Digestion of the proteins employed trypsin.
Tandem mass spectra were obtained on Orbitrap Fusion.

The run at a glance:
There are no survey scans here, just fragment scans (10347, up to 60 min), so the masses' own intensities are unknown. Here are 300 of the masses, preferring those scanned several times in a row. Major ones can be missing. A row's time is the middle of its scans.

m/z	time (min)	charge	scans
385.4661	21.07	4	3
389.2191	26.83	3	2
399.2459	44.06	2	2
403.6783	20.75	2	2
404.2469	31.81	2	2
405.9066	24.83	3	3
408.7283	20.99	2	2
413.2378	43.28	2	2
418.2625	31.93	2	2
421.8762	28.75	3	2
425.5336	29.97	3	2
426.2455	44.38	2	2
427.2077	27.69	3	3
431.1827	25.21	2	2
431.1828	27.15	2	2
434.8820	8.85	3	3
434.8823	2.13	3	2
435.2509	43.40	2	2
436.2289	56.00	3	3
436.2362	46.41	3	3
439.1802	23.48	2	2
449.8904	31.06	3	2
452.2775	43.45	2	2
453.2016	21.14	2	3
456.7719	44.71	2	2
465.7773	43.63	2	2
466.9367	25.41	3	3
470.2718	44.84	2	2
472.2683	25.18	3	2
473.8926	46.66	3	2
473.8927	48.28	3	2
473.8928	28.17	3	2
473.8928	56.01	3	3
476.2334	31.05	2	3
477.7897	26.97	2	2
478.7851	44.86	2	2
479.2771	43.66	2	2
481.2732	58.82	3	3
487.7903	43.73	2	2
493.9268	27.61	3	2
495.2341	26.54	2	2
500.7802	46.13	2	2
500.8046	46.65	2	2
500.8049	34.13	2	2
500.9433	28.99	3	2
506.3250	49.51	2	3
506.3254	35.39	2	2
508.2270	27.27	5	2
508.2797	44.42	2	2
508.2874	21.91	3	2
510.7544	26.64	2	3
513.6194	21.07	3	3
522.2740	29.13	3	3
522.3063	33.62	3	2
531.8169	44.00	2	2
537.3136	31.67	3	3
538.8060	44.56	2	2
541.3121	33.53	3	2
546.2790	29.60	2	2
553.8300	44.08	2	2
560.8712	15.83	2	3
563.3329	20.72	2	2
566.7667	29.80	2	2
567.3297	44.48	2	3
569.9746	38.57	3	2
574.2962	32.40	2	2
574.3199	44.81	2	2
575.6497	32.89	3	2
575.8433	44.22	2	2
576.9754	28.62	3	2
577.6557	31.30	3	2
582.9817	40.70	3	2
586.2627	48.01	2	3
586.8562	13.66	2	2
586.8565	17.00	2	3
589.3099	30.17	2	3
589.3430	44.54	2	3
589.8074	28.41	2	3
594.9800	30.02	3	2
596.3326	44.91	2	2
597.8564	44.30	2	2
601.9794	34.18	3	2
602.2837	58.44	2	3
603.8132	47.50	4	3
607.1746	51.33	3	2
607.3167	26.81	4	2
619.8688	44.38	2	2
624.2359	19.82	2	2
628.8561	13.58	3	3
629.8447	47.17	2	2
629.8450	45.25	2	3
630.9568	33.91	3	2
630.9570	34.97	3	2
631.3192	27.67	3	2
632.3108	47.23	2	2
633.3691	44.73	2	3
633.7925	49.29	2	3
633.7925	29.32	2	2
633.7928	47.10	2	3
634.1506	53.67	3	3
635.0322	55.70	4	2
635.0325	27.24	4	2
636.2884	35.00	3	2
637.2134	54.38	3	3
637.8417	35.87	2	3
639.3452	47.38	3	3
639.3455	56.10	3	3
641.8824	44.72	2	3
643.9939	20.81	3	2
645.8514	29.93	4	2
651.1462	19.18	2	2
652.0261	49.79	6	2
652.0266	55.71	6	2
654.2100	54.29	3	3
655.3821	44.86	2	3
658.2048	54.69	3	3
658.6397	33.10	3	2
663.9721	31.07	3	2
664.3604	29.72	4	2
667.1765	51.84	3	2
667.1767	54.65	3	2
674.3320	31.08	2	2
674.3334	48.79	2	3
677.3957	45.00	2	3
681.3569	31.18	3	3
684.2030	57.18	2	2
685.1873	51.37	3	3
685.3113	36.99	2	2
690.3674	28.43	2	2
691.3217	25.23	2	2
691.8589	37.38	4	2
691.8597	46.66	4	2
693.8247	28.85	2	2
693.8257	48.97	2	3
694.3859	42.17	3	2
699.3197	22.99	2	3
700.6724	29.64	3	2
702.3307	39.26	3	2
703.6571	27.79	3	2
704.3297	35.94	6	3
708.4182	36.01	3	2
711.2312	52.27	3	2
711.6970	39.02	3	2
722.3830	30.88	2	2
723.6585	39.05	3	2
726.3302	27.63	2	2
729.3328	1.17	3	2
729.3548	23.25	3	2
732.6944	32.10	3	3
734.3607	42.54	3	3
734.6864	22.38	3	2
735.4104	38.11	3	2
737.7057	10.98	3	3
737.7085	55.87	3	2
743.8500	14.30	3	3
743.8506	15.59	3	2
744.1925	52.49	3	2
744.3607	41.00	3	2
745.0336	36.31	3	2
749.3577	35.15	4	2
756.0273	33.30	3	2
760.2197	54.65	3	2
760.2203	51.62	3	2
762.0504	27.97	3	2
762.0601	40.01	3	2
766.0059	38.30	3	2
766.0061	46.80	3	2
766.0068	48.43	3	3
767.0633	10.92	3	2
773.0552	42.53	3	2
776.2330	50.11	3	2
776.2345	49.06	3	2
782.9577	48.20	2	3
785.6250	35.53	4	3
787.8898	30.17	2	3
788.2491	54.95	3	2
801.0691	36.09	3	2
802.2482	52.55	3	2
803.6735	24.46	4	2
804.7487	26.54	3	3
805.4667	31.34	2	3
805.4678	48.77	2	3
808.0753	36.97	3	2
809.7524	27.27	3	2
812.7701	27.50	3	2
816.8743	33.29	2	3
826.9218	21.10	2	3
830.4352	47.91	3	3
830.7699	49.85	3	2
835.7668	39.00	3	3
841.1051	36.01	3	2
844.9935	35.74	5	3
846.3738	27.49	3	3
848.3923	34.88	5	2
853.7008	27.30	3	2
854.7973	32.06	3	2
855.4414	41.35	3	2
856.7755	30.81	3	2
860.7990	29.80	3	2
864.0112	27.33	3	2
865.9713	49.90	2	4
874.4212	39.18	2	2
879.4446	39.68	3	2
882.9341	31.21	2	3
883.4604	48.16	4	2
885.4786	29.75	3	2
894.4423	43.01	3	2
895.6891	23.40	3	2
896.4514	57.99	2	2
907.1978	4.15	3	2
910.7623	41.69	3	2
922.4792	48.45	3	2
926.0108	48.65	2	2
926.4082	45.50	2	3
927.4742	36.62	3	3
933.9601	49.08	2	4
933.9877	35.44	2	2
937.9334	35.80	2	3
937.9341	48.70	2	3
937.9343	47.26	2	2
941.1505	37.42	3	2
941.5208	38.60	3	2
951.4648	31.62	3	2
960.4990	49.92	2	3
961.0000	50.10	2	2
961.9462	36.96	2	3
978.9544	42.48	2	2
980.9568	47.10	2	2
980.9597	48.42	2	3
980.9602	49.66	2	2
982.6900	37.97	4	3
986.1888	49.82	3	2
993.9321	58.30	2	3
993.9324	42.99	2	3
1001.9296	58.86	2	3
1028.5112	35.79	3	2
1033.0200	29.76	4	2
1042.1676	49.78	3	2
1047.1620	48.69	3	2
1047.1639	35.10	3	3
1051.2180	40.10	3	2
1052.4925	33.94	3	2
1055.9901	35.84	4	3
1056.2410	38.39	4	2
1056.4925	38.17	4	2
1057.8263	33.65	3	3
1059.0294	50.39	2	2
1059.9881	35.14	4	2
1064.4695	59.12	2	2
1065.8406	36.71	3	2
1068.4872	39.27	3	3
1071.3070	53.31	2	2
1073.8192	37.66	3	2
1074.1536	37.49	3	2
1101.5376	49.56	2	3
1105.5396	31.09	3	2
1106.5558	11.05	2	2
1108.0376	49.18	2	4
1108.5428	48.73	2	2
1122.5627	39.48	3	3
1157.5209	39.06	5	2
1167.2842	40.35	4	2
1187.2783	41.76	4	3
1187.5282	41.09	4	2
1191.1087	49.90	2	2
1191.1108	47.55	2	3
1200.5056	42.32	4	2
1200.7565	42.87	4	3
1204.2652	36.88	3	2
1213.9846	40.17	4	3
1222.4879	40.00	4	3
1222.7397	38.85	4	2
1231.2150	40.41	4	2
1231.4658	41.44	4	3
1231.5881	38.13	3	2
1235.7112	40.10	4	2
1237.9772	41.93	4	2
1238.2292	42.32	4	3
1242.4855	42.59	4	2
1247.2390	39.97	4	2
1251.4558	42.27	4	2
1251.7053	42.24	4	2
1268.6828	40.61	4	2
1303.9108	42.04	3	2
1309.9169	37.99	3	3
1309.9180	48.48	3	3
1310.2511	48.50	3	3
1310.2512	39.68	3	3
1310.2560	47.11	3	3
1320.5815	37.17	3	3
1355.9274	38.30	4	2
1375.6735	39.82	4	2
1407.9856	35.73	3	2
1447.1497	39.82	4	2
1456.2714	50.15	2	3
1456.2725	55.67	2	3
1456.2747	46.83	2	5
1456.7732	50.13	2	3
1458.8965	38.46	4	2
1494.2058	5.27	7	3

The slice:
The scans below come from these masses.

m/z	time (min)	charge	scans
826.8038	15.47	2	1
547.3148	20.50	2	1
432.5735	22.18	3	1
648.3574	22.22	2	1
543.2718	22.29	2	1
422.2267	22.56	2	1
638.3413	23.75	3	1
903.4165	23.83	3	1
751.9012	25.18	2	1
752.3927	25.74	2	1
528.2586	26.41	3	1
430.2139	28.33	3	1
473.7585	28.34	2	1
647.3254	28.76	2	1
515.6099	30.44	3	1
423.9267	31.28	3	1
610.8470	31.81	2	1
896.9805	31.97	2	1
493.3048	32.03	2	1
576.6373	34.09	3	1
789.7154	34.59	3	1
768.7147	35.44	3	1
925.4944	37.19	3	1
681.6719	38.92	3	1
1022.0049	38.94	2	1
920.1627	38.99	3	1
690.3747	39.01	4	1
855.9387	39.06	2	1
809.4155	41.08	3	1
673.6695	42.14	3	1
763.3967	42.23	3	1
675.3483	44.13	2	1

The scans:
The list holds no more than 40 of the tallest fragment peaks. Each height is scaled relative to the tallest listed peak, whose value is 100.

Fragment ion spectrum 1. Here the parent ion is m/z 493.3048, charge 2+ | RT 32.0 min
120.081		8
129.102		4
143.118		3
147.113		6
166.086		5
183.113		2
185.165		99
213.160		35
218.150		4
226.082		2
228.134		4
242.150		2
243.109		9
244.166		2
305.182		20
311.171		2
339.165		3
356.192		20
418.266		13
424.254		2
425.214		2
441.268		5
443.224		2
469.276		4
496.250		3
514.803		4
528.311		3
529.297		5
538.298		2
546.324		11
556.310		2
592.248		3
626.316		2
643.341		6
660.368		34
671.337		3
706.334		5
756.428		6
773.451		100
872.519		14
Best match: LVLNQLSAK, almost certain, 99%
Interpreted peaks: 773.45 = y(7); 185.17 = a(2); 213.16 = b(2); 660.37 = y(6); 356.19 = internal-LNQ; 305.18 = y(3); 872.52 = y(8); 418.27 = y(4); 546.32 = y(5); 243.11 = internal-NQ; 643.34 = y(6)-NH3; 147.11 = y(1); 756.43 = y(7)-NH3; 529.30 = y(5)-NH3; 218.15 = y(2); 228.13 = internal-LN; 469.28 = internal-LNQL; 129.10 = y(1)-H2O; 528.31 = y(5)-H2O; 443.22 = internal-NQLS; 242.15 = internal-QL

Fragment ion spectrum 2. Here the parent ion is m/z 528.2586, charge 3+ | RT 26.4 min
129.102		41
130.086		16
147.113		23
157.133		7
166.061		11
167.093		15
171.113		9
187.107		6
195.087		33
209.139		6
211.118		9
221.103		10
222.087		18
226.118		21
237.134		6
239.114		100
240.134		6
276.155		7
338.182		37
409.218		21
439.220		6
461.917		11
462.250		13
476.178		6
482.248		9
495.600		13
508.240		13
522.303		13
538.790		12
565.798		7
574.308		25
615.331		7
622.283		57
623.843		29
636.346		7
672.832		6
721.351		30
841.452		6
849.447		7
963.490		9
Best match: THVALNKVNS[Phospho]YEK, almost certain, 99%
Interpreted peaks: 239.11 = b(2); 622.28 = y(5)-H3PO4; 129.10 = y(1)-H2O; 338.18 = b(3); 721.35 = y(6)-H3PO4; 623.84 = y(11)-H3PO4 2+; 574.31 = y(10)-H3PO4 2+; 147.11 = y(1); 409.22 = b(4); 130.09 = y(1)-NH3; 522.30 = b(5); 495.60 = precursor-H3PO4 3+; 508.24 = y(4)-H3PO4; 538.79 = y(9)-H3PO4 2+; 221.10 = b(2)-H2O; 171.11 = internal-VA; 482.25 = y(8)-H3PO4 2+; 211.12 = a(2); 963.49 = y(8)-H3PO4; 276.16 = y(2); 636.35 = b(6); 849.45 = y(7)-H3PO4; 672.83 = y(11) 2+; 439.22 = y(3); 237.13 = internal-HV; 209.14 = internal-HV-CO

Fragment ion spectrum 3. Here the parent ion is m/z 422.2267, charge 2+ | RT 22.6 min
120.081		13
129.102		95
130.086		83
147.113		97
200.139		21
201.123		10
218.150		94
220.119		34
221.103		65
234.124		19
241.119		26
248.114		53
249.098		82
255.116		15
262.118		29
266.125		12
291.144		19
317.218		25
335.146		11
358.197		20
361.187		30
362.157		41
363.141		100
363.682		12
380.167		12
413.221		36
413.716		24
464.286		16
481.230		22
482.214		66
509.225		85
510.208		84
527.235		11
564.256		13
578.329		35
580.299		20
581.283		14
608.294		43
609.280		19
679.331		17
Best match: QHNFVAK, almost certain, 99%
Interpreted peaks: 363.14 = b(3)-NH3; 147.11 = y(1); 129.10 = y(1)-H2O; 218.15 = y(2); 509.23 = b(4)-H2O; 510.21 = b(4)-NH3; 130.09 = y(1)-NH3; 249.10 = b(2)-NH3; 248.11 = b(2)-H2O; 608.29 = b(5)-H2O; 362.16 = b(3)-H2O; 413.22 = precursor-H2O 2+; 578.33 = y(5); 361.19 = internal-NFV; 262.12 = internal-NF; 317.22 = y(3); 413.72 = precursor-NH3 2+; 200.14 = y(2)-H2O; 358.20 = y(6) 2+; 609.28 = b(5)-NH3; 234.12 = internal-NF-CO; 679.33 = b(6)-H2O; 464.29 = y(4); 255.12 = b(4)-H2O 2+; 120.08 = imm F; 266.13 = b(2); 380.17 = b(3); 527.24 = b(4); 201.12 = y(2)-NH3

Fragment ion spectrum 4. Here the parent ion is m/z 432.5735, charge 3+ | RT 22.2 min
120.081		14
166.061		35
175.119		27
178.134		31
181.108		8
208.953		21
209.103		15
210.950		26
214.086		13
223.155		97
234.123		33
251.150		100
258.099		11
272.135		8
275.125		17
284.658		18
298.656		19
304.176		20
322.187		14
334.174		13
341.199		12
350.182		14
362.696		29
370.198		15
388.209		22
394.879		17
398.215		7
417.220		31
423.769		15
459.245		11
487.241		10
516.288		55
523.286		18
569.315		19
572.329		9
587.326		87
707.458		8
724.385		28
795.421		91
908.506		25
Best match: LHHIAHAVQNR, almost certain, 99%
Interpreted peaks: 251.15 = b(2); 223.16 = a(2); 795.42 = y(7); 587.33 = y(5); 516.29 = y(4); 417.22 = y(3); 362.70 = y(6) 2+; 724.39 = y(6); 175.12 = y(1); 908.51 = y(8); 388.21 = b(3); 523.29 = y(9) 2+; 394.88 = y(10) 3+; 275.13 = internal-HH; 370.20 = b(3)-H2O; 209.10 = internal-AH; 322.19 = internal-HIA; 459.25 = internal-HHIA; 572.33 = b(5); 181.11 = internal-AH-CO; 272.14 = y(2)-NH3; 398.22 = y(7) 2+

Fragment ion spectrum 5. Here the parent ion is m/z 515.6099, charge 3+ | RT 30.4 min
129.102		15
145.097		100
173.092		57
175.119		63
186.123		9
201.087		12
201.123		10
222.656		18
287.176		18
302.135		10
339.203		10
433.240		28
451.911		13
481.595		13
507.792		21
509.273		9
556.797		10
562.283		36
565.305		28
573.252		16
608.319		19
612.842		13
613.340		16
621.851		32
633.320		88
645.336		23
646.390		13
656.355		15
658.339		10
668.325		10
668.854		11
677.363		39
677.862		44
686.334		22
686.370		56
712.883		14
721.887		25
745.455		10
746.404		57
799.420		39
Best match: GKEEE[Methyl]VILAESQAK, less likely, 10%; else GKEE[Methyl]EVILAESQAK, less likely, 10%; else GKE[Methyl]EEVILAESQAK, less likely, 10%; else something unlisted, more likely than not, 70%
Interpreted peaks (best match): 633.32 = y(6); 746.40 = y(7); 799.42 = b(7); 562.28 = y(5); 433.24 = y(4); 686.33 = b(6); 129.10 = y(1)-H2O; 201.12 = y(2)-NH3; 658.34 = a(6); 556.80 = b(10) 2+; 668.33 = b(6)-H2O; 186.12 = b(2)

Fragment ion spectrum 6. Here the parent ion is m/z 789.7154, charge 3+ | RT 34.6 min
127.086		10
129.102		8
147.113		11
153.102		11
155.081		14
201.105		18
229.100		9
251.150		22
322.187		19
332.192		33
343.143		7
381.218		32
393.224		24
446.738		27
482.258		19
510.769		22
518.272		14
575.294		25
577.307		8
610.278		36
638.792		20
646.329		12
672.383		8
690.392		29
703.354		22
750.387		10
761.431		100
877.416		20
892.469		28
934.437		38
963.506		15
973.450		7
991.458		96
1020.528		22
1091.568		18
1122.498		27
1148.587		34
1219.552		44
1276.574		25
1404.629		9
Best match: LHAAPSLAMAGAGPMGGSSGAGWGQK, almost certain, 99%
Interpreted peaks: 761.43 = b(8); 991.46 = y(11); 1219.55 = y(13); 934.44 = y(10); 610.28 = y(13) 2+; 1148.59 = b(13); 332.19 = y(3); 381.22 = b(8) 2+; 690.39 = b(7); 892.47 = b(9); 1122.50 = y(12); 446.74 = b(9) 2+; 575.29 = y(5); 1276.57 = y(14); 393.22 = b(4); 251.15 = b(2); 703.35 = y(7); 1020.53 = b(11); 510.77 = b(11) 2+; 638.79 = y(14) 2+; 877.42 = y(9); 482.26 = b(10) 2+; 322.19 = b(3); 1091.57 = b(12); 201.11 = internal-PM-CO; 963.51 = b(10); 155.08 = internal-GP; 518.27 = y(4); 646.33 = y(6); 147.11 = y(1); 127.09 = internal-GP-CO; 229.10 = internal-PM; 1404.63 = y(16); 672.38 = b(7)-H2O; 129.10 = y(1)-H2O; 577.31 = b(6); 343.14 = internal-GPMG; 973.45 = y(11)-H2O

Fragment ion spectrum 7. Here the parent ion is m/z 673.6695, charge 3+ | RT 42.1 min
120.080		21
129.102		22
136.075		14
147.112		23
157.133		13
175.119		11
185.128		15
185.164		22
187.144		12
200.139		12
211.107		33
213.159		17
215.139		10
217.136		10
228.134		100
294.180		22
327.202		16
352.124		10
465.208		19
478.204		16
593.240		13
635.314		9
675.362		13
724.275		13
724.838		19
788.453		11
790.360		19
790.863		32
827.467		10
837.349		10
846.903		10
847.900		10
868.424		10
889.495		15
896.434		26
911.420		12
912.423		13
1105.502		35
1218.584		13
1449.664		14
Best match: VQVIMTELGHMEDEIFK, almost certain, 99%
Interpreted peaks: 228.13 = b(2); 1105.50 = y(9); 211.11 = b(2)-NH3; 790.86 = y(13) 2+ M+1; 896.43 = y(15) 2+; 147.11 = y(1); 185.16 = internal-VI-CO; 294.18 = y(2); 129.10 = y(1)-H2O; 120.08 = imm F; 724.84 = y(12) 2+; 790.36 = y(13) 2+; 213.16 = internal-VI; 327.20 = b(3); 912.42 = y(7) M+1; 1218.58 = y(10); 911.42 = y(7); 200.14 = a(2); 846.90 = y(14) 2+

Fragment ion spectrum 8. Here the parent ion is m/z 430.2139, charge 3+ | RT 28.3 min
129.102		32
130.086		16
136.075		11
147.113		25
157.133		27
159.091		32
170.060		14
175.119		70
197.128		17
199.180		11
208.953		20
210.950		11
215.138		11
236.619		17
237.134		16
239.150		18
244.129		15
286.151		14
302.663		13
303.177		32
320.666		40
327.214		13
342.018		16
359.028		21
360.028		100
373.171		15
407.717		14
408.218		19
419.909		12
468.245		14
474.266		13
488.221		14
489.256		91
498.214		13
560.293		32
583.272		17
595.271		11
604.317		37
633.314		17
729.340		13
Best match: KDELNEAWQR, almost certain, 99%
Interpreted peaks: 489.26 = y(3); 175.12 = y(1); 159.09 = imm W; 303.18 = y(2); 560.29 = y(4); 236.62 = y(3)-NH3 2+; 583.27 = b(5)-NH3; 244.13 = b(2); 373.17 = b(3); 468.25 = b(4)-H2O; 286.15 = y(2)-NH3; 729.34 = b(6)

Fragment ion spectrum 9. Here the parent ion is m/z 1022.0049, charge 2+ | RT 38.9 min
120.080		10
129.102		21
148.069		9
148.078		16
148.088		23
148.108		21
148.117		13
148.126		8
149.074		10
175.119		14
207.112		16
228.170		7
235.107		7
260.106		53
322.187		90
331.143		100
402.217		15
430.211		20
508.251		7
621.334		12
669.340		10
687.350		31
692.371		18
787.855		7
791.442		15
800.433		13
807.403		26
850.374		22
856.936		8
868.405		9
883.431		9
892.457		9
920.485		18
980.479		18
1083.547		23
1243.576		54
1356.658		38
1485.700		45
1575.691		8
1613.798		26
Best match: MQAVKEIC[Carbamidomethyl]YEVALADFR, almost certain, 99%
Interpreted peaks: 331.14 = b(3); 322.19 = y(2); 1243.58 = y(10); 260.11 = b(2); 1485.70 = y(12); 1356.66 = y(11); 687.35 = b(6); 1613.80 = y(13); 807.40 = y(13) 2+; 1083.55 = y(9); 430.21 = b(4); 692.37 = y(6); 920.49 = y(8); 402.22 = a(4); 791.44 = y(7); 175.12 = y(1); 800.43 = b(7); 621.33 = y(5); 120.08 = imm F; 669.34 = b(6)-H2O; 892.46 = y(15) 2+; 856.94 = y(14) 2+; 508.25 = y(4); 228.17 = internal-VK

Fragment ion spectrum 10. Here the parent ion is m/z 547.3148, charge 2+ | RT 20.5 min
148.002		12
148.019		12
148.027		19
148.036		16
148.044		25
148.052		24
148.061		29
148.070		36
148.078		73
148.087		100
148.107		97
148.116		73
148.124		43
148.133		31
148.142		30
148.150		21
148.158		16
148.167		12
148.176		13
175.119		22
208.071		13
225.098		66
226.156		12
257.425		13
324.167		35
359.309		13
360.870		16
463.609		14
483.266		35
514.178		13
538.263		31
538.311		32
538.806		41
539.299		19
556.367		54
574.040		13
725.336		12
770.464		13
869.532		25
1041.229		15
Best match: SHVVDKRPR, almost certain, 98%
Interpreted peaks: 225.10 = b(2); 556.37 = y(4); 538.81 = precursor-NH3 2+; 324.17 = b(3); 538.31 = precursor-H2O 2+; 538.26 = b(5); 869.53 = y(7); 175.12 = y(1); 770.46 = y(6)

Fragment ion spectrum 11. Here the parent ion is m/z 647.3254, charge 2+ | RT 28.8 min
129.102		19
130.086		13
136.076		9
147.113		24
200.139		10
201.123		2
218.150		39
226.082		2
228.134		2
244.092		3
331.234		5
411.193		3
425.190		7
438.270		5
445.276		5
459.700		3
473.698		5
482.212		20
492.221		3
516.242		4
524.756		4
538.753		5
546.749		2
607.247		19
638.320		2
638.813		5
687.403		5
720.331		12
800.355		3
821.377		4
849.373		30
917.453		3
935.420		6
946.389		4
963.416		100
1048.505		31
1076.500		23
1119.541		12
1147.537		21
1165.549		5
Best match: YGRDDIENIAK, almost certain, 99%
Interpreted peaks: 963.42 = b(8); 218.15 = y(2); 1048.51 = a(9); 849.37 = b(7); 147.11 = y(1); 1076.50 = b(9); 1147.54 = b(10); 482.21 = b(8) 2+; 129.10 = y(1)-H2O; 607.25 = b(5); 130.09 = y(1)-NH3; 1119.54 = a(10); 720.33 = b(6); 200.14 = y(2)-H2O; 136.08 = imm Y; 425.19 = b(7) 2+; 935.42 = a(8); 445.28 = y(4); 331.23 = y(3); 638.81 = precursor-NH3 2+; 473.70 = b(8)-NH3 2+; 538.75 = b(9) 2+; 687.40 = y(6); 946.39 = b(8)-NH3; 821.38 = a(7); 244.09 = internal-EN; 492.22 = b(4); 917.45 = y(8); 638.32 = precursor-H2O 2+; 228.13 = internal-NI; 226.08 = internal-EN-H2O; 201.12 = y(2)-NH3

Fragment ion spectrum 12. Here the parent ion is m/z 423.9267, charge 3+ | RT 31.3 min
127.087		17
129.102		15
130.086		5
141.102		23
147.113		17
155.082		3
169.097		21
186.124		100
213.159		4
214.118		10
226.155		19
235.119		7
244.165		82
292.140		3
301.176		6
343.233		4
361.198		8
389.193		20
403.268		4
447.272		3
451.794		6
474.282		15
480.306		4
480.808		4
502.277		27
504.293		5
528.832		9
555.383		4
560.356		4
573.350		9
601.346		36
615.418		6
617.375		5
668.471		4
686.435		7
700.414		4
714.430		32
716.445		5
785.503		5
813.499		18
Best match: NVPGPHIVIVPK, almost certain, 99%
Interpreted peaks: 186.12 = a(2); 244.17 = y(2); 601.35 = internal-PGPHIV; 502.28 = internal-PGPHI; 389.19 = internal-PGPH; 226.16 = y(2)-H2O; 147.11 = y(1); 127.09 = internal-PG-CO; 129.10 = y(1)-H2O; 214.12 = b(2); 528.83 = y(10) 2+; 235.12 = internal-PH; 451.79 = y(8) 2+; 130.09 = y(1)-NH3; 480.81 = y(9) 2+ M+1; 668.47 = y(6); 480.31 = y(9) 2+; 555.38 = y(5); 343.23 = y(3); 403.27 = y(7) 2+; 213.16 = internal-IV; 560.36 = internal-PHIVI; 447.27 = internal-PHIV; 292.14 = internal-GPH; 155.08 = internal-PG

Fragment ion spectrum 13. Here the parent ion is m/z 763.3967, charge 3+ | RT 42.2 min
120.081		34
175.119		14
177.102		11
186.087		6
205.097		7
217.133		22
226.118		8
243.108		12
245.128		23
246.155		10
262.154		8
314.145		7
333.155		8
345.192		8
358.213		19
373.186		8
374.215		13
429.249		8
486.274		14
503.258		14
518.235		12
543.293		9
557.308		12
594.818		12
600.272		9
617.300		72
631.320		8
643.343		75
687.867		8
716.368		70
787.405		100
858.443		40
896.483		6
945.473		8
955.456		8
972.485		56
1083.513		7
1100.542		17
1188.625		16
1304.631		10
Best match: GAPFLANSLLGFQNAAVNEQAR, almost certain, 99%
Interpreted peaks: 787.41 = y(7); 617.30 = y(5); 716.37 = y(6); 972.49 = y(9); 858.44 = y(8); 120.08 = imm F; 245.13 = internal-PF; 217.13 = internal-PF-CO; 358.21 = internal-PFL; 1100.54 = y(10); 486.27 = b(5); 503.26 = y(4); 175.12 = y(1); 374.22 = y(3); 243.11 = internal-QN; 557.31 = b(6); 177.10 = internal-GF-CO; 1304.63 = y(12); 246.16 = y(2); 600.27 = y(5)-NH3; 543.29 = internal-PFLAN; 226.12 = b(3); 429.25 = internal-APFL; 373.19 = b(4); 955.46 = y(9)-NH3; 345.19 = a(4); 333.16 = internal-GFQ; 314.15 = internal-QNA; 1083.51 = y(10)-NH3; 205.10 = internal-GF; 186.09 = internal-AN

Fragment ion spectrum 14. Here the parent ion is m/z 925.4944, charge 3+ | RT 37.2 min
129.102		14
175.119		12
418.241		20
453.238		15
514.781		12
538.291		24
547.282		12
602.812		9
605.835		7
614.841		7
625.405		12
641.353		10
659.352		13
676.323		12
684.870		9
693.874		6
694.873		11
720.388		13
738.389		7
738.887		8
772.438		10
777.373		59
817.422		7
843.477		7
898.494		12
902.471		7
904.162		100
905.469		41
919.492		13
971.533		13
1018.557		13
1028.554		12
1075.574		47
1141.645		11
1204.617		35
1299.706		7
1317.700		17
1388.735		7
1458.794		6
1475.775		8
Best match: LRELLM[Oxidation]AQGLSASALEGLKTEEGSVR, almost certain, 99%
Interpreted peaks: 904.16 = precursor-CH4SO 3+; 777.37 = y(7); 1075.57 = y(10); 905.47 = y(8); 1204.62 = y(11); 538.29 = y(10) 2+; 418.24 = y(4); 1317.70 = y(12); 453.24 = y(8) 2+; 919.49 = precursor-H2O 3+; 659.35 = y(12) 2+; 971.53 = b(8); 720.39 = b(14)-H2O 2+; 1018.56 = y(9); 676.32 = y(6); 547.28 = y(5); 1028.55 = b(9); 625.41 = b(5); 175.12 = y(1); 514.78 = b(9) 2+; 1141.65 = b(10); 694.87 = y(13) 2+; 772.44 = b(6); 641.35 = b(12)-H2O 2+; 684.87 = b(13)-H2O 2+; 602.81 = y(11) 2+; 1475.78 = y(14); 738.89 = y(14) 2+ M+1; 1388.74 = y(13); 843.48 = b(7); 738.39 = y(14) 2+; 605.84 = b(11)-H2O 2+; 1299.71 = b(12); 902.47 = y(18) 2+; 817.42 = y(16) 2+; 614.84 = b(11) 2+; 693.87 = b(13) 2+

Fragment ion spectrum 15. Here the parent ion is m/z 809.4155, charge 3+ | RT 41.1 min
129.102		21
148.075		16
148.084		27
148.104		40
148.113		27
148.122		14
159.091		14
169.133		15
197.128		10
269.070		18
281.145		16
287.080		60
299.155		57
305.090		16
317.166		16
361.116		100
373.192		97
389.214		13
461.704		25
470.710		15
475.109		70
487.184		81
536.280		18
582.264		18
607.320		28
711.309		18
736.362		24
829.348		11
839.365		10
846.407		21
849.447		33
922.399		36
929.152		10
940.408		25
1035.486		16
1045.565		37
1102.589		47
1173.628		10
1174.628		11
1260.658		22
Best match: GSHGSGVEQTILSAGPVLEAFGNAK, almost certain, 99%
Interpreted peaks: 1102.59 = y(11); 1045.57 = y(10); 922.40 = b(10)-H2O; 849.45 = y(8); 607.32 = y(6); 940.41 = b(10); 461.70 = b(10)-H2O 2+; 736.36 = y(7); 1260.66 = y(13); 129.10 = y(1)-H2O; 582.26 = b(7); 711.31 = b(8); 536.28 = y(5); 1035.49 = b(11)-H2O; 470.71 = b(10) 2+; 389.21 = y(4); 1174.63 = y(12) M+1; 839.37 = b(9); 1173.63 = y(12)

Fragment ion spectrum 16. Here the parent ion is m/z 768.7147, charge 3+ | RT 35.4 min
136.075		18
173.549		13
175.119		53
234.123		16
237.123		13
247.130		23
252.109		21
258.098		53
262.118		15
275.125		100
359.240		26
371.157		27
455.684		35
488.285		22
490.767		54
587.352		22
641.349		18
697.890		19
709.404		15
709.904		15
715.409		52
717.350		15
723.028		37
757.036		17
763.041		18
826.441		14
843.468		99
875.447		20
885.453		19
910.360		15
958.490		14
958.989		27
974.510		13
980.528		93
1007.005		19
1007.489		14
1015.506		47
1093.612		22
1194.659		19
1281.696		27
Best match: HHNFMQDLSTLHQQVEAIR, almost certain, 99%
Interpreted peaks: 275.13 = b(2); 843.47 = y(7); 980.53 = y(8); 490.77 = y(8) 2+; 175.12 = y(1); 715.41 = y(6); 1015.51 = y(17) 2+; 723.03 = y(18) 3+; 455.68 = b(7) 2+; 1281.70 = y(11); 958.99 = y(16) 2+ M+1; 371.16 = b(3)-H2O; 359.24 = y(3); 247.13 = a(2); 488.29 = y(4); 1093.61 = y(9); 587.35 = y(5); 252.11 = internal-HN; 1194.66 = y(10); 1007.01 = y(17)-NH3 2+; 697.89 = y(12) 2+; 763.04 = precursor-NH3 3+; 641.35 = y(11) 2+; 234.12 = internal-NF-CO; 910.36 = b(7); 262.12 = internal-NF; 958.49 = y(16) 2+; 826.44 = y(7)-NH3

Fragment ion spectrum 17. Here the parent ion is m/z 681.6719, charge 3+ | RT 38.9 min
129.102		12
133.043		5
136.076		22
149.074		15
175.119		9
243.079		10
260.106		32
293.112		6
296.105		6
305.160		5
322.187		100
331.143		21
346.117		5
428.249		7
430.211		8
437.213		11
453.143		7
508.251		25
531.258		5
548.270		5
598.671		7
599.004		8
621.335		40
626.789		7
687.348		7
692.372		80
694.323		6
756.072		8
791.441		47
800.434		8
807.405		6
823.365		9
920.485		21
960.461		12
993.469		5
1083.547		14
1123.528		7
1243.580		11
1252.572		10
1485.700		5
Same neutral mass as scan 9, in a different charge state and at about the same time. Recurring here: scan 9's y(5), y(6), y(7), y(8), y(9), y(10), y(12) and y(13) 2+.
Best match: MQAVKEIC[Carbamidomethyl]YEVALADFR, almost certain, 99%
Interpreted peaks: 322.19 = y(2); 692.37 = y(6); 791.44 = y(7); 621.34 = y(5); 260.11 = b(2); 508.25 = y(4); 136.08 = imm Y; 920.49 = y(8); 331.14 = b(3); 1083.55 = y(9); 960.46 = b(8); 437.21 = y(3); 1243.58 = y(10); 243.08 = b(2)-NH3; 1252.57 = b(10); 175.12 = y(1); 800.43 = b(7); 430.21 = b(4); 626.79 = b(10) 2+; 428.25 = internal-AVKE; 687.35 = b(6); 453.14 = internal-C[Carbamidomethyl]YE; 1123.53 = b(9); 293.11 = internal-YE; 807.41 = y(13) 2+; 133.04 = imm C(cam); 305.16 = y(2)-NH3; 1485.70 = y(12); 531.26 = internal-KEIC[Carbamidomethyl]

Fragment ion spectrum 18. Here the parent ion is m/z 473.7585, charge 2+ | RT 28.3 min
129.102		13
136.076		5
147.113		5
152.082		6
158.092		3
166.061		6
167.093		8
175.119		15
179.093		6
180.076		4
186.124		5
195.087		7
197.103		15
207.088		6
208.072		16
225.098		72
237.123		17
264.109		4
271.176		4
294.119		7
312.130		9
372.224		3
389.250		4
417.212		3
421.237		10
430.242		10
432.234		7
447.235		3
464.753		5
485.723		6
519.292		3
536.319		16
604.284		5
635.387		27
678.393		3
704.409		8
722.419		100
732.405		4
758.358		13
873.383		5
Best match: SHSVFTIR, almost certain, 99%
Interpreted peaks: 722.42 = y(6); 225.10 = b(2); 635.39 = y(5); 536.32 = y(4); 175.12 = y(1); 197.10 = a(2); 430.24 = y(7) 2+; 421.24 = y(7)-H2O 2+; 312.13 = b(3); 704.41 = y(6)-H2O; 294.12 = b(3)-H2O; 207.09 = b(2)-H2O; 464.75 = precursor-H2O 2+; 389.25 = y(3); 271.18 = y(2)-NH3; 519.29 = y(4)-NH3; 372.22 = y(3)-NH3; 158.09 = y(1)-NH3
Probable co-eluting peptide: TYGKPDGPGDAWR/3 at m/z 473.89, with 432.23 = y(3); 604.28 = y(5); 758.36 = y(7); 873.38 = y(8)

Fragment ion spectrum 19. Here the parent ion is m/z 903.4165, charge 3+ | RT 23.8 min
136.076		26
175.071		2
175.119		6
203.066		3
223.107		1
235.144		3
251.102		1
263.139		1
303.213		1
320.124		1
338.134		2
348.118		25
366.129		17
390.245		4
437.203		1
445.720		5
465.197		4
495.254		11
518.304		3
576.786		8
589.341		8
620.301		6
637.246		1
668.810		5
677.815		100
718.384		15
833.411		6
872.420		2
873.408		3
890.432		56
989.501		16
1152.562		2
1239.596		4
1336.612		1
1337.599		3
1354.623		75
Best match: unknown

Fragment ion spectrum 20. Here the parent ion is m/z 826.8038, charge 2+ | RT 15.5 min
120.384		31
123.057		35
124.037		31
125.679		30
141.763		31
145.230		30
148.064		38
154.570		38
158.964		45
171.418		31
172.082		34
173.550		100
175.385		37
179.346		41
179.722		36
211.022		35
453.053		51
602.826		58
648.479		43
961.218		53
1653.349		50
Best match: no peptide assigned

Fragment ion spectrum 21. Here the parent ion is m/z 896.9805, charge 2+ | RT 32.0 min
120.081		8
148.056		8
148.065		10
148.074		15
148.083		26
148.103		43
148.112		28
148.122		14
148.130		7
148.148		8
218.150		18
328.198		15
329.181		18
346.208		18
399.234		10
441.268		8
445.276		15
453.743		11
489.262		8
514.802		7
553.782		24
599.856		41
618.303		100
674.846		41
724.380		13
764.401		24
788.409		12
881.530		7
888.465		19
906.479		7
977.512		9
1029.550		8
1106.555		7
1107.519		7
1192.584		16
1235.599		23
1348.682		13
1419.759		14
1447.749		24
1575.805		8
Best match: RLEHIDAAAEELVQAK, almost certain, 99%
Interpreted peaks: 618.30 = b(11) 2+; 674.85 = b(12) 2+; 1447.75 = b(13); 764.40 = b(6); 553.78 = b(10) 2+; 1235.60 = b(11); 888.47 = precursor-NH3 2+; 346.21 = y(3); 218.15 = y(2); 329.18 = y(3)-NH3; 445.28 = y(4); 328.20 = y(3)-H2O; 1419.76 = a(13); 1348.68 = b(12); 724.38 = b(13) 2+; 788.41 = b(14) 2+; 453.74 = b(8) 2+; 399.23 = b(3); 977.51 = b(9); 1575.81 = b(14); 489.26 = b(9) 2+; 1029.55 = y(10); 1106.56 = b(10); 906.48 = b(8)

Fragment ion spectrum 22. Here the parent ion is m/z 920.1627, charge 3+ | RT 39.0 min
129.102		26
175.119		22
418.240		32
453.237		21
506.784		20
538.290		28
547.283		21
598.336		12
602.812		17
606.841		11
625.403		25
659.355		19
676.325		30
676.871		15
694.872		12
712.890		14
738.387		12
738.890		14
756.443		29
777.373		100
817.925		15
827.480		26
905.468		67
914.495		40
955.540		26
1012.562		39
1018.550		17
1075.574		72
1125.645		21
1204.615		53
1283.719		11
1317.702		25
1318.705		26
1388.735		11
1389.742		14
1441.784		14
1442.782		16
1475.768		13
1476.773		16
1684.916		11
Compared with scan 14, this peptide measures about 16.00 Da lighter. Recurring here: scan 14's y(11), y(11) 2+, y(12), y(12) 2+, y(13), y(13) 2+, y(14) and y(14) 2+. Shifted by that mass, divided by the ion's charge: that scan's b(6) to 756.44, b(7) to 827.48, b(8) to 955.54, b(9) to 1012.56, b(9) 2+ to 506.78.
Best match: LRELLMAQGLSASALEGLKTEEGSVR, almost certain, 99%
Interpreted peaks: 777.37 = y(7); 1075.57 = y(10); 905.47 = y(8); 1204.62 = y(11); 914.50 = precursor-NH3 3+; 1012.56 = b(9); 418.24 = y(4); 676.33 = y(6); 756.44 = b(6); 538.29 = y(10) 2+; 955.54 = b(8); 827.48 = b(7); 1318.71 = y(12) M+1; 625.40 = b(5); 1317.70 = y(12); 175.12 = y(1); 1125.65 = b(10); 453.24 = y(8) 2+; 547.28 = y(5); 506.78 = b(9) 2+; 659.36 = y(12) 2+; 1018.55 = y(9); 602.81 = y(11) 2+; 1476.77 = y(14) M+1; 1442.78 = b(14) M+1; 676.87 = b(13)-H2O 2+; 1389.74 = y(13) M+1; 1441.78 = b(14); 738.89 = y(14) 2+ M+1; 1475.77 = y(14); 738.39 = y(14) 2+; 694.87 = y(13) 2+; 606.84 = b(11) 2+; 1388.74 = y(13); 1283.72 = b(12)

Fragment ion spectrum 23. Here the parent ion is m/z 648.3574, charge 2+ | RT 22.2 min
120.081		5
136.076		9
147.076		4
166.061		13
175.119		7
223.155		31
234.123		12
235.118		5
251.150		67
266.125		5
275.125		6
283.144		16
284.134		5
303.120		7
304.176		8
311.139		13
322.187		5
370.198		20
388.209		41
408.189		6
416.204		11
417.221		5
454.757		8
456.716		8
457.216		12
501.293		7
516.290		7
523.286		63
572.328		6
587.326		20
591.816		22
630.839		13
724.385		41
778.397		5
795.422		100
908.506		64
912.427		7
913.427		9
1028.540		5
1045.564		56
The same neutral mass as scan 4, at another charge and at about the same time. The peaks in common include scan 4's y(1), y(3), y(4), y(5), y(6), y(7), y(8) and y(9) 2+.
Best match: LHHIAHAVQNR, almost certain, 99%
Interpreted peaks: 795.42 = y(7); 251.15 = b(2); 908.51 = y(8); 523.29 = y(9) 2+; 1045.56 = y(9); 724.39 = y(6); 388.21 = b(3); 223.16 = a(2); 591.82 = y(10) 2+; 587.33 = y(5); 370.20 = b(3)-H2O; 454.76 = y(8) 2+; 516.29 = y(4); 501.29 = b(4); 175.12 = y(1); 572.33 = b(5); 275.13 = internal-HH; 417.22 = y(3); 322.19 = internal-HIA; 1028.54 = y(9)-NH3; 778.40 = y(7)-NH3

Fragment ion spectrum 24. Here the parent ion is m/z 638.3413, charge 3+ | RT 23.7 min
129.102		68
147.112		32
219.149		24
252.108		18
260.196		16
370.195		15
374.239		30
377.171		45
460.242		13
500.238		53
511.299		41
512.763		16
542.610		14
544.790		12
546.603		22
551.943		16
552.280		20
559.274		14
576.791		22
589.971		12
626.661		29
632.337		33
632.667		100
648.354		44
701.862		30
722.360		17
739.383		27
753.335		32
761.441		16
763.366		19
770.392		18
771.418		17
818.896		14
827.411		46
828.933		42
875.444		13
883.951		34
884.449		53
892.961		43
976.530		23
Best match: KQDRPNPTSQLHHNLK, almost certain, 99%
Interpreted peaks: 632.67 = precursor-NH3 3+; 129.10 = y(1)-H2O; 884.45 = y(15)-NH3 2+; 827.41 = b(14) 2+; 648.35 = y(5); 892.96 = y(15) 2+; 828.93 = y(14) 2+; 511.30 = y(4); 883.95 = b(15) 2+; 632.34 = precursor-H2O 3+; 147.11 = y(1); 701.86 = b(12) 2+; 374.24 = y(3); 739.38 = b(6); 976.53 = y(8); 576.79 = b(10) 2+; 252.11 = internal-HN; 770.39 = b(13) 2+; 771.42 = y(13) 2+; 722.36 = b(6)-NH3; 512.76 = b(9) 2+; 761.44 = y(6); 260.20 = y(2); 370.20 = b(6) 2+; 818.90 = b(14)-NH3 2+; 460.24 = b(8)-H2O 2+; 875.44 = b(15)-NH3 2+

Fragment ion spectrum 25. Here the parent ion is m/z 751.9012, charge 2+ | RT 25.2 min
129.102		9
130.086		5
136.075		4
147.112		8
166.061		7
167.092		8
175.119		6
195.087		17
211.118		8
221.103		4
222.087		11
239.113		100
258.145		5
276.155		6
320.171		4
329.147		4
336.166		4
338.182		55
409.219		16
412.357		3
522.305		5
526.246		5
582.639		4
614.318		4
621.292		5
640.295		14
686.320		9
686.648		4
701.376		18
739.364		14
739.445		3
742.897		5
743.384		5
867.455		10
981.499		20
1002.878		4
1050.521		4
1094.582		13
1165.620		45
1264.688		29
Against scan 2, the neutral mass is about 79.97 Da lighter. Recurring here: scan 2's b(2), b(3), b(4), b(5), y(1) and y(2).
Best match: THVALNKVNSYEK, almost certain, 99%
Interpreted peaks: 239.11 = b(2); 338.18 = b(3); 1165.62 = y(10); 1264.69 = y(11); 981.50 = y(8); 701.38 = y(12) 2+; 409.22 = b(4); 640.30 = y(5); 739.36 = y(6); 1094.58 = y(9); 867.46 = y(7); 129.10 = y(1)-H2O; 147.11 = y(1); 211.12 = a(2); 276.16 = y(2); 258.15 = y(2)-H2O; 743.38 = precursor-NH3 2+; 522.31 = b(5); 742.90 = precursor-H2O 2+; 526.25 = y(4); 130.09 = y(1)-NH3; 320.17 = b(3)-H2O; 136.08 = imm Y; 221.10 = b(2)-H2O

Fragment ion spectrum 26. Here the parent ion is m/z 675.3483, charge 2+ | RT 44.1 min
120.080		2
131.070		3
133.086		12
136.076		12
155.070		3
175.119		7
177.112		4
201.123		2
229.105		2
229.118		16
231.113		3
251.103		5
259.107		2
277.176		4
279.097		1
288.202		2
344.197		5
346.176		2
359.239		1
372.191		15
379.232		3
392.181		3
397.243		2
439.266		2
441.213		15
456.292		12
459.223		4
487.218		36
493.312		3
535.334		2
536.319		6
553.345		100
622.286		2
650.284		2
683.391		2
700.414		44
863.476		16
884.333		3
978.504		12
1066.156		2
Best match: [Gln->pyro-Glu]-QFLDYFPPAIR, almost certain, 99%
Interpreted peaks: 553.35 = y(5); 700.41 = y(6); 487.22 = b(4); 229.12 = internal-LD; 863.48 = y(7); 372.19 = b(3); 136.08 = imm Y; 456.29 = y(4); 978.50 = y(8); 175.12 = y(1); 536.32 = y(5)-NH3; 251.10 = internal-DY-CO; 344.20 = a(3); 277.18 = y(5) 2+; 459.22 = a(4); 231.11 = a(2); 392.18 = internal-LDY; 379.23 = internal-PPAI; 201.12 = internal-LD-CO; 259.11 = b(2); 650.28 = b(5); 120.08 = imm F; 288.20 = y(2); 622.29 = a(5); 683.39 = y(6)-NH3; 439.27 = y(4)-NH3; 359.24 = y(3); 279.10 = internal-DY

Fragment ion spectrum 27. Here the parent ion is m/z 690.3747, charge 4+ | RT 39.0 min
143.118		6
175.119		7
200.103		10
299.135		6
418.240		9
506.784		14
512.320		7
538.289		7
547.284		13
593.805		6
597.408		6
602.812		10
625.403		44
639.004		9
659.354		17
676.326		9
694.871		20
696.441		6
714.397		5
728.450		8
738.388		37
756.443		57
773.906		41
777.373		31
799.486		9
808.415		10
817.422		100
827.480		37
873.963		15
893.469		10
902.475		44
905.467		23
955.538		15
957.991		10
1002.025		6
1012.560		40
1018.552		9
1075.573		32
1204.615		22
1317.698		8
Same neutral mass as scan 22, in a different charge state and at about the same time. Recurring here: that scan's y(10), y(10) 2+, y(11), y(11) 2+, y(12), y(12) 2+, y(13) 2+ and y(14) 2+.
Best match: LRELLMAQGLSASALEGLKTEEGSVR, almost certain, 99%
Interpreted peaks: 817.42 = y(16) 2+; 756.44 = b(6); 902.48 = y(18) 2+; 625.40 = b(5); 773.91 = y(15) 2+; 1012.56 = b(9); 827.48 = b(7); 738.39 = y(14) 2+; 1075.57 = y(10); 777.37 = y(7); 905.47 = y(8); 1204.62 = y(11); 694.87 = y(13) 2+; 659.35 = y(12) 2+; 955.54 = b(8); 873.96 = y(17) 2+; 506.78 = b(9) 2+; 547.28 = y(5); 602.81 = y(11) 2+; 808.42 = y(16)-H2O 2+; 200.10 = internal-AQ; 893.47 = y(18)-H2O 2+; 957.99 = y(19)-NH3 2+; 799.49 = a(7); 418.24 = y(4); 676.33 = y(6); 1018.55 = y(9); 1317.70 = y(12); 728.45 = a(6); 175.12 = y(1); 538.29 = y(10) 2+; 512.32 = b(4); 597.41 = a(5); 593.81 = y(11)-H2O 2+; 1002.03 = y(20) 2+

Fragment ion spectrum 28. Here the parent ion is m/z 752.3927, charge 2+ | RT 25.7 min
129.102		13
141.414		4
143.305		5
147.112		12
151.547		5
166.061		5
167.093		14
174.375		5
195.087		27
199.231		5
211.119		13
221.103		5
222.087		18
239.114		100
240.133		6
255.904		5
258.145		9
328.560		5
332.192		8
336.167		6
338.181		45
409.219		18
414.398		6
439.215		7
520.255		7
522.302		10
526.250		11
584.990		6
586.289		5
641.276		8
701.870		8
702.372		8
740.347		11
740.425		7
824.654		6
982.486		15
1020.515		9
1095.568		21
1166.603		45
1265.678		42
Against scan 25, the neutral mass is about 0.98 Da heavier. The peaks in common include scan 25's b(2), b(3), b(4), b(5), y(1) and y(4). Shifted by that mass: scan 25's y(5) to 641.28, y(6) to 740.35, y(8) to 982.49, y(9) to 1095.57, y(10) to 1166.60.
Best match: THVALNKVN[Deamidated]SYEK, almost certain, 98%
Interpreted peaks: 239.11 = b(2); 1166.60 = y(10); 338.18 = b(3); 1265.68 = y(11); 1095.57 = y(9); 409.22 = b(4); 982.49 = y(8); 129.10 = y(1)-H2O; 211.12 = a(2); 147.11 = y(1); 740.35 = y(6); 526.25 = y(4); 522.30 = b(5); 258.15 = y(2)-H2O; 702.37 = y(12) 2+ M+1; 641.28 = y(5); 701.87 = y(12) 2+; 439.22 = y(3); 221.10 = b(2)-H2O

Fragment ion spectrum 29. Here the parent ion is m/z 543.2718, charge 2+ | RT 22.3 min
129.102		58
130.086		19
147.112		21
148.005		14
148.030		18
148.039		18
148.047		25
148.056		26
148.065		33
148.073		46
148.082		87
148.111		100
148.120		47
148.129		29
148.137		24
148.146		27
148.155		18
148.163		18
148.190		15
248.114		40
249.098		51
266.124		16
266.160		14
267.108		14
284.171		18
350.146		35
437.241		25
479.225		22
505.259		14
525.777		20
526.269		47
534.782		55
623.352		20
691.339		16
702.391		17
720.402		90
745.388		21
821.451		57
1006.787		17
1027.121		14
Best match: KHEWESAAK, highly likely, 90%
Interpreted peaks: 129.10 = y(1)-H2O; 479.23 = y(8) 2+; 147.11 = y(1); 130.09 = y(1)-NH3; 691.34 = y(6); 505.26 = y(5); 266.16 = b(2)

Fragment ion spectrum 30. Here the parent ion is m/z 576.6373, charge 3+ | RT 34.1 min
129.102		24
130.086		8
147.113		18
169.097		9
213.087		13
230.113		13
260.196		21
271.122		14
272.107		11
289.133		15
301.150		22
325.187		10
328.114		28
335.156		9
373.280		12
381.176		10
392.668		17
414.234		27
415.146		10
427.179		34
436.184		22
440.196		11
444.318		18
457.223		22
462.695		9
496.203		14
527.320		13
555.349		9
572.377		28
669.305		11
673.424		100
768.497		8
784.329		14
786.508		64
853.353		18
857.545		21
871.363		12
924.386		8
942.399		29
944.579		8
Best match: C[Carbamidomethyl]KPAPDDSALTQALLK, almost certain, 99%
Interpreted peaks: 673.42 = y(6); 786.51 = y(7); 427.18 = b(8)-H2O 2+; 942.40 = b(9); 328.11 = internal-PDD; 572.38 = y(5); 414.23 = internal-ALTQ; 129.10 = y(1)-H2O; 457.22 = b(4); 301.15 = internal-TQA; 436.18 = b(8) 2+; 857.55 = y(8); 260.20 = y(2); 853.35 = b(8)-H2O; 444.32 = y(4); 147.11 = y(1); 392.67 = b(7) 2+; 289.13 = b(2); 496.20 = internal-PAPDD; 271.12 = b(2)-H2O; 784.33 = b(7); 230.11 = internal-TQ; 213.09 = internal-PD; 871.36 = b(8); 373.28 = y(3); 440.20 = b(4)-NH3; 669.31 = b(6); 272.11 = b(2)-NH3; 415.15 = internal-PDDS; 381.18 = internal-PAPD; 555.35 = y(5)-NH3; 462.70 = b(9)-H2O 2+; 169.10 = internal-PA; 335.16 = b(6) 2+; 768.50 = y(7)-H2O; 924.39 = b(9)-H2O; 130.09 = y(1)-NH3; 944.58 = y(9)

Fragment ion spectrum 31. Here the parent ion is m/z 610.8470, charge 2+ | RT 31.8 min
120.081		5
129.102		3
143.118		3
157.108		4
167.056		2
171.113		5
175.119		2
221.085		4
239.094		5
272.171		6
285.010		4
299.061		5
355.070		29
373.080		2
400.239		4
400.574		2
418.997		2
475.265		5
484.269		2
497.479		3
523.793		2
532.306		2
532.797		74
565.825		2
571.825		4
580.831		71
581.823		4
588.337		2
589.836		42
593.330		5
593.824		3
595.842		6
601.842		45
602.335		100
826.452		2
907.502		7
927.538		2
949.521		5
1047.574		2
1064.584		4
Best match: no peptide assigned

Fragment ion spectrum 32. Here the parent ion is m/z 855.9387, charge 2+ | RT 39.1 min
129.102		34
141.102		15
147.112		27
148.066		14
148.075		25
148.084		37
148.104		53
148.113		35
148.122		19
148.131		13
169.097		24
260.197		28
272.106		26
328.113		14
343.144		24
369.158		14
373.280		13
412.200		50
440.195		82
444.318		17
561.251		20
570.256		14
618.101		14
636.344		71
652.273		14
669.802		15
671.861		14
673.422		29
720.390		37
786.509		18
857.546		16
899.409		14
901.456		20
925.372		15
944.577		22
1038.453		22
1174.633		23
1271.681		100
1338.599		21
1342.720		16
Relative to scan 30, this peptide measures about 17.03 Da lighter. Recurring here: that scan's y(1), y(2), y(3), y(4), y(6), y(7), y(8) and y(9). Moved by the same mass: that scan's b(2) to 272.11, b(4) to 440.20, b(6) to 652.27, b(9) to 925.37.
Best match: C[Pyro-carbamidomethyl]KPAPDDSALTQALLK, more likely than not, 75%; else something unlisted, less likely, 25%
Interpreted peaks: 1271.68 = y(12); 440.20 = b(4); 636.34 = y(12) 2+; 412.20 = a(4); 720.39 = y(14) 2+; 129.10 = y(1)-H2O; 673.42 = y(6); 260.20 = y(2); 147.11 = y(1); 272.11 = b(2); 169.10 = internal-PA; 1174.63 = y(11); 944.58 = y(9); 1038.45 = b(10); 1338.60 = b(13); 561.25 = b(11)-H2O 2+; 786.51 = y(7); 444.32 = y(4); 857.55 = y(8); 1342.72 = y(13); 669.80 = b(13) 2+; 141.10 = internal-PA-CO; 925.37 = b(9); 570.26 = b(11) 2+; 652.27 = b(6); 671.86 = y(13) 2+; 328.11 = internal-PDD; 369.16 = b(3); 373.28 = y(3)

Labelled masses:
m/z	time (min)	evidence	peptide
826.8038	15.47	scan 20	unassigned
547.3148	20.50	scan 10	SHVVDKRPR
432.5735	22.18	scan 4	LHHIAHAVQNR
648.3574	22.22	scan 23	LHHIAHAVQNR
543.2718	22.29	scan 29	KHEWESAAK
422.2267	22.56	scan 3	QHNFVAK
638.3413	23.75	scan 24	KQDRPNPTSQLHHNLK
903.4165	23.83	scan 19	unassigned
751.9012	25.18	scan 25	THVALNKVNSYEK
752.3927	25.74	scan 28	THVALNKVN[Deamidated]SYEK
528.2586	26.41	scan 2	THVALNKVNS[Phospho]YEK
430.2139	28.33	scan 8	KDELNEAWQR
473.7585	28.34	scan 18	SHSVFTIR
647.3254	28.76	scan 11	YGRDDIENIAK
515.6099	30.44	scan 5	GKEEE[Methyl]VILAESQAK (only a guess)
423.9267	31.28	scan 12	NVPGPHIVIVPK
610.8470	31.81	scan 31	unassigned
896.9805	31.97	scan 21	RLEHIDAAAEELVQAK
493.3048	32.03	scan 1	LVLNQLSAK
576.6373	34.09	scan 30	C[Carbamidomethyl]KPAPDDSALTQALLK
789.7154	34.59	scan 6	LHAAPSLAMAGAGPMGGSSGAGWGQK
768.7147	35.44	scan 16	HHNFMQDLSTLHQQVEAIR
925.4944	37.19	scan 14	LRELLM[Oxidation]AQGLSASALEGLKTEEGSVR
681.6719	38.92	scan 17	MQAVKEIC[Carbamidomethyl]YEVALADFR
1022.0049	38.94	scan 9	MQAVKEIC[Carbamidomethyl]YEVALADFR
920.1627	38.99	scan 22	LRELLMAQGLSASALEGLKTEEGSVR
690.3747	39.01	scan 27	LRELLMAQGLSASALEGLKTEEGSVR
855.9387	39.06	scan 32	C[Pyro-carbamidomethyl]KPAPDDSALTQALLK (uncertain)
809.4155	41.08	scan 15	GSHGSGVEQTILSAGPVLEAFGNAK
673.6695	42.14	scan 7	VQVIMTELGHMEDEIFK
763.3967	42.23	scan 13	GAPFLANSLLGFQNAAVNEQAR
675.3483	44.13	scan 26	[Gln->pyro-Glu]-QFLDYFPPAIR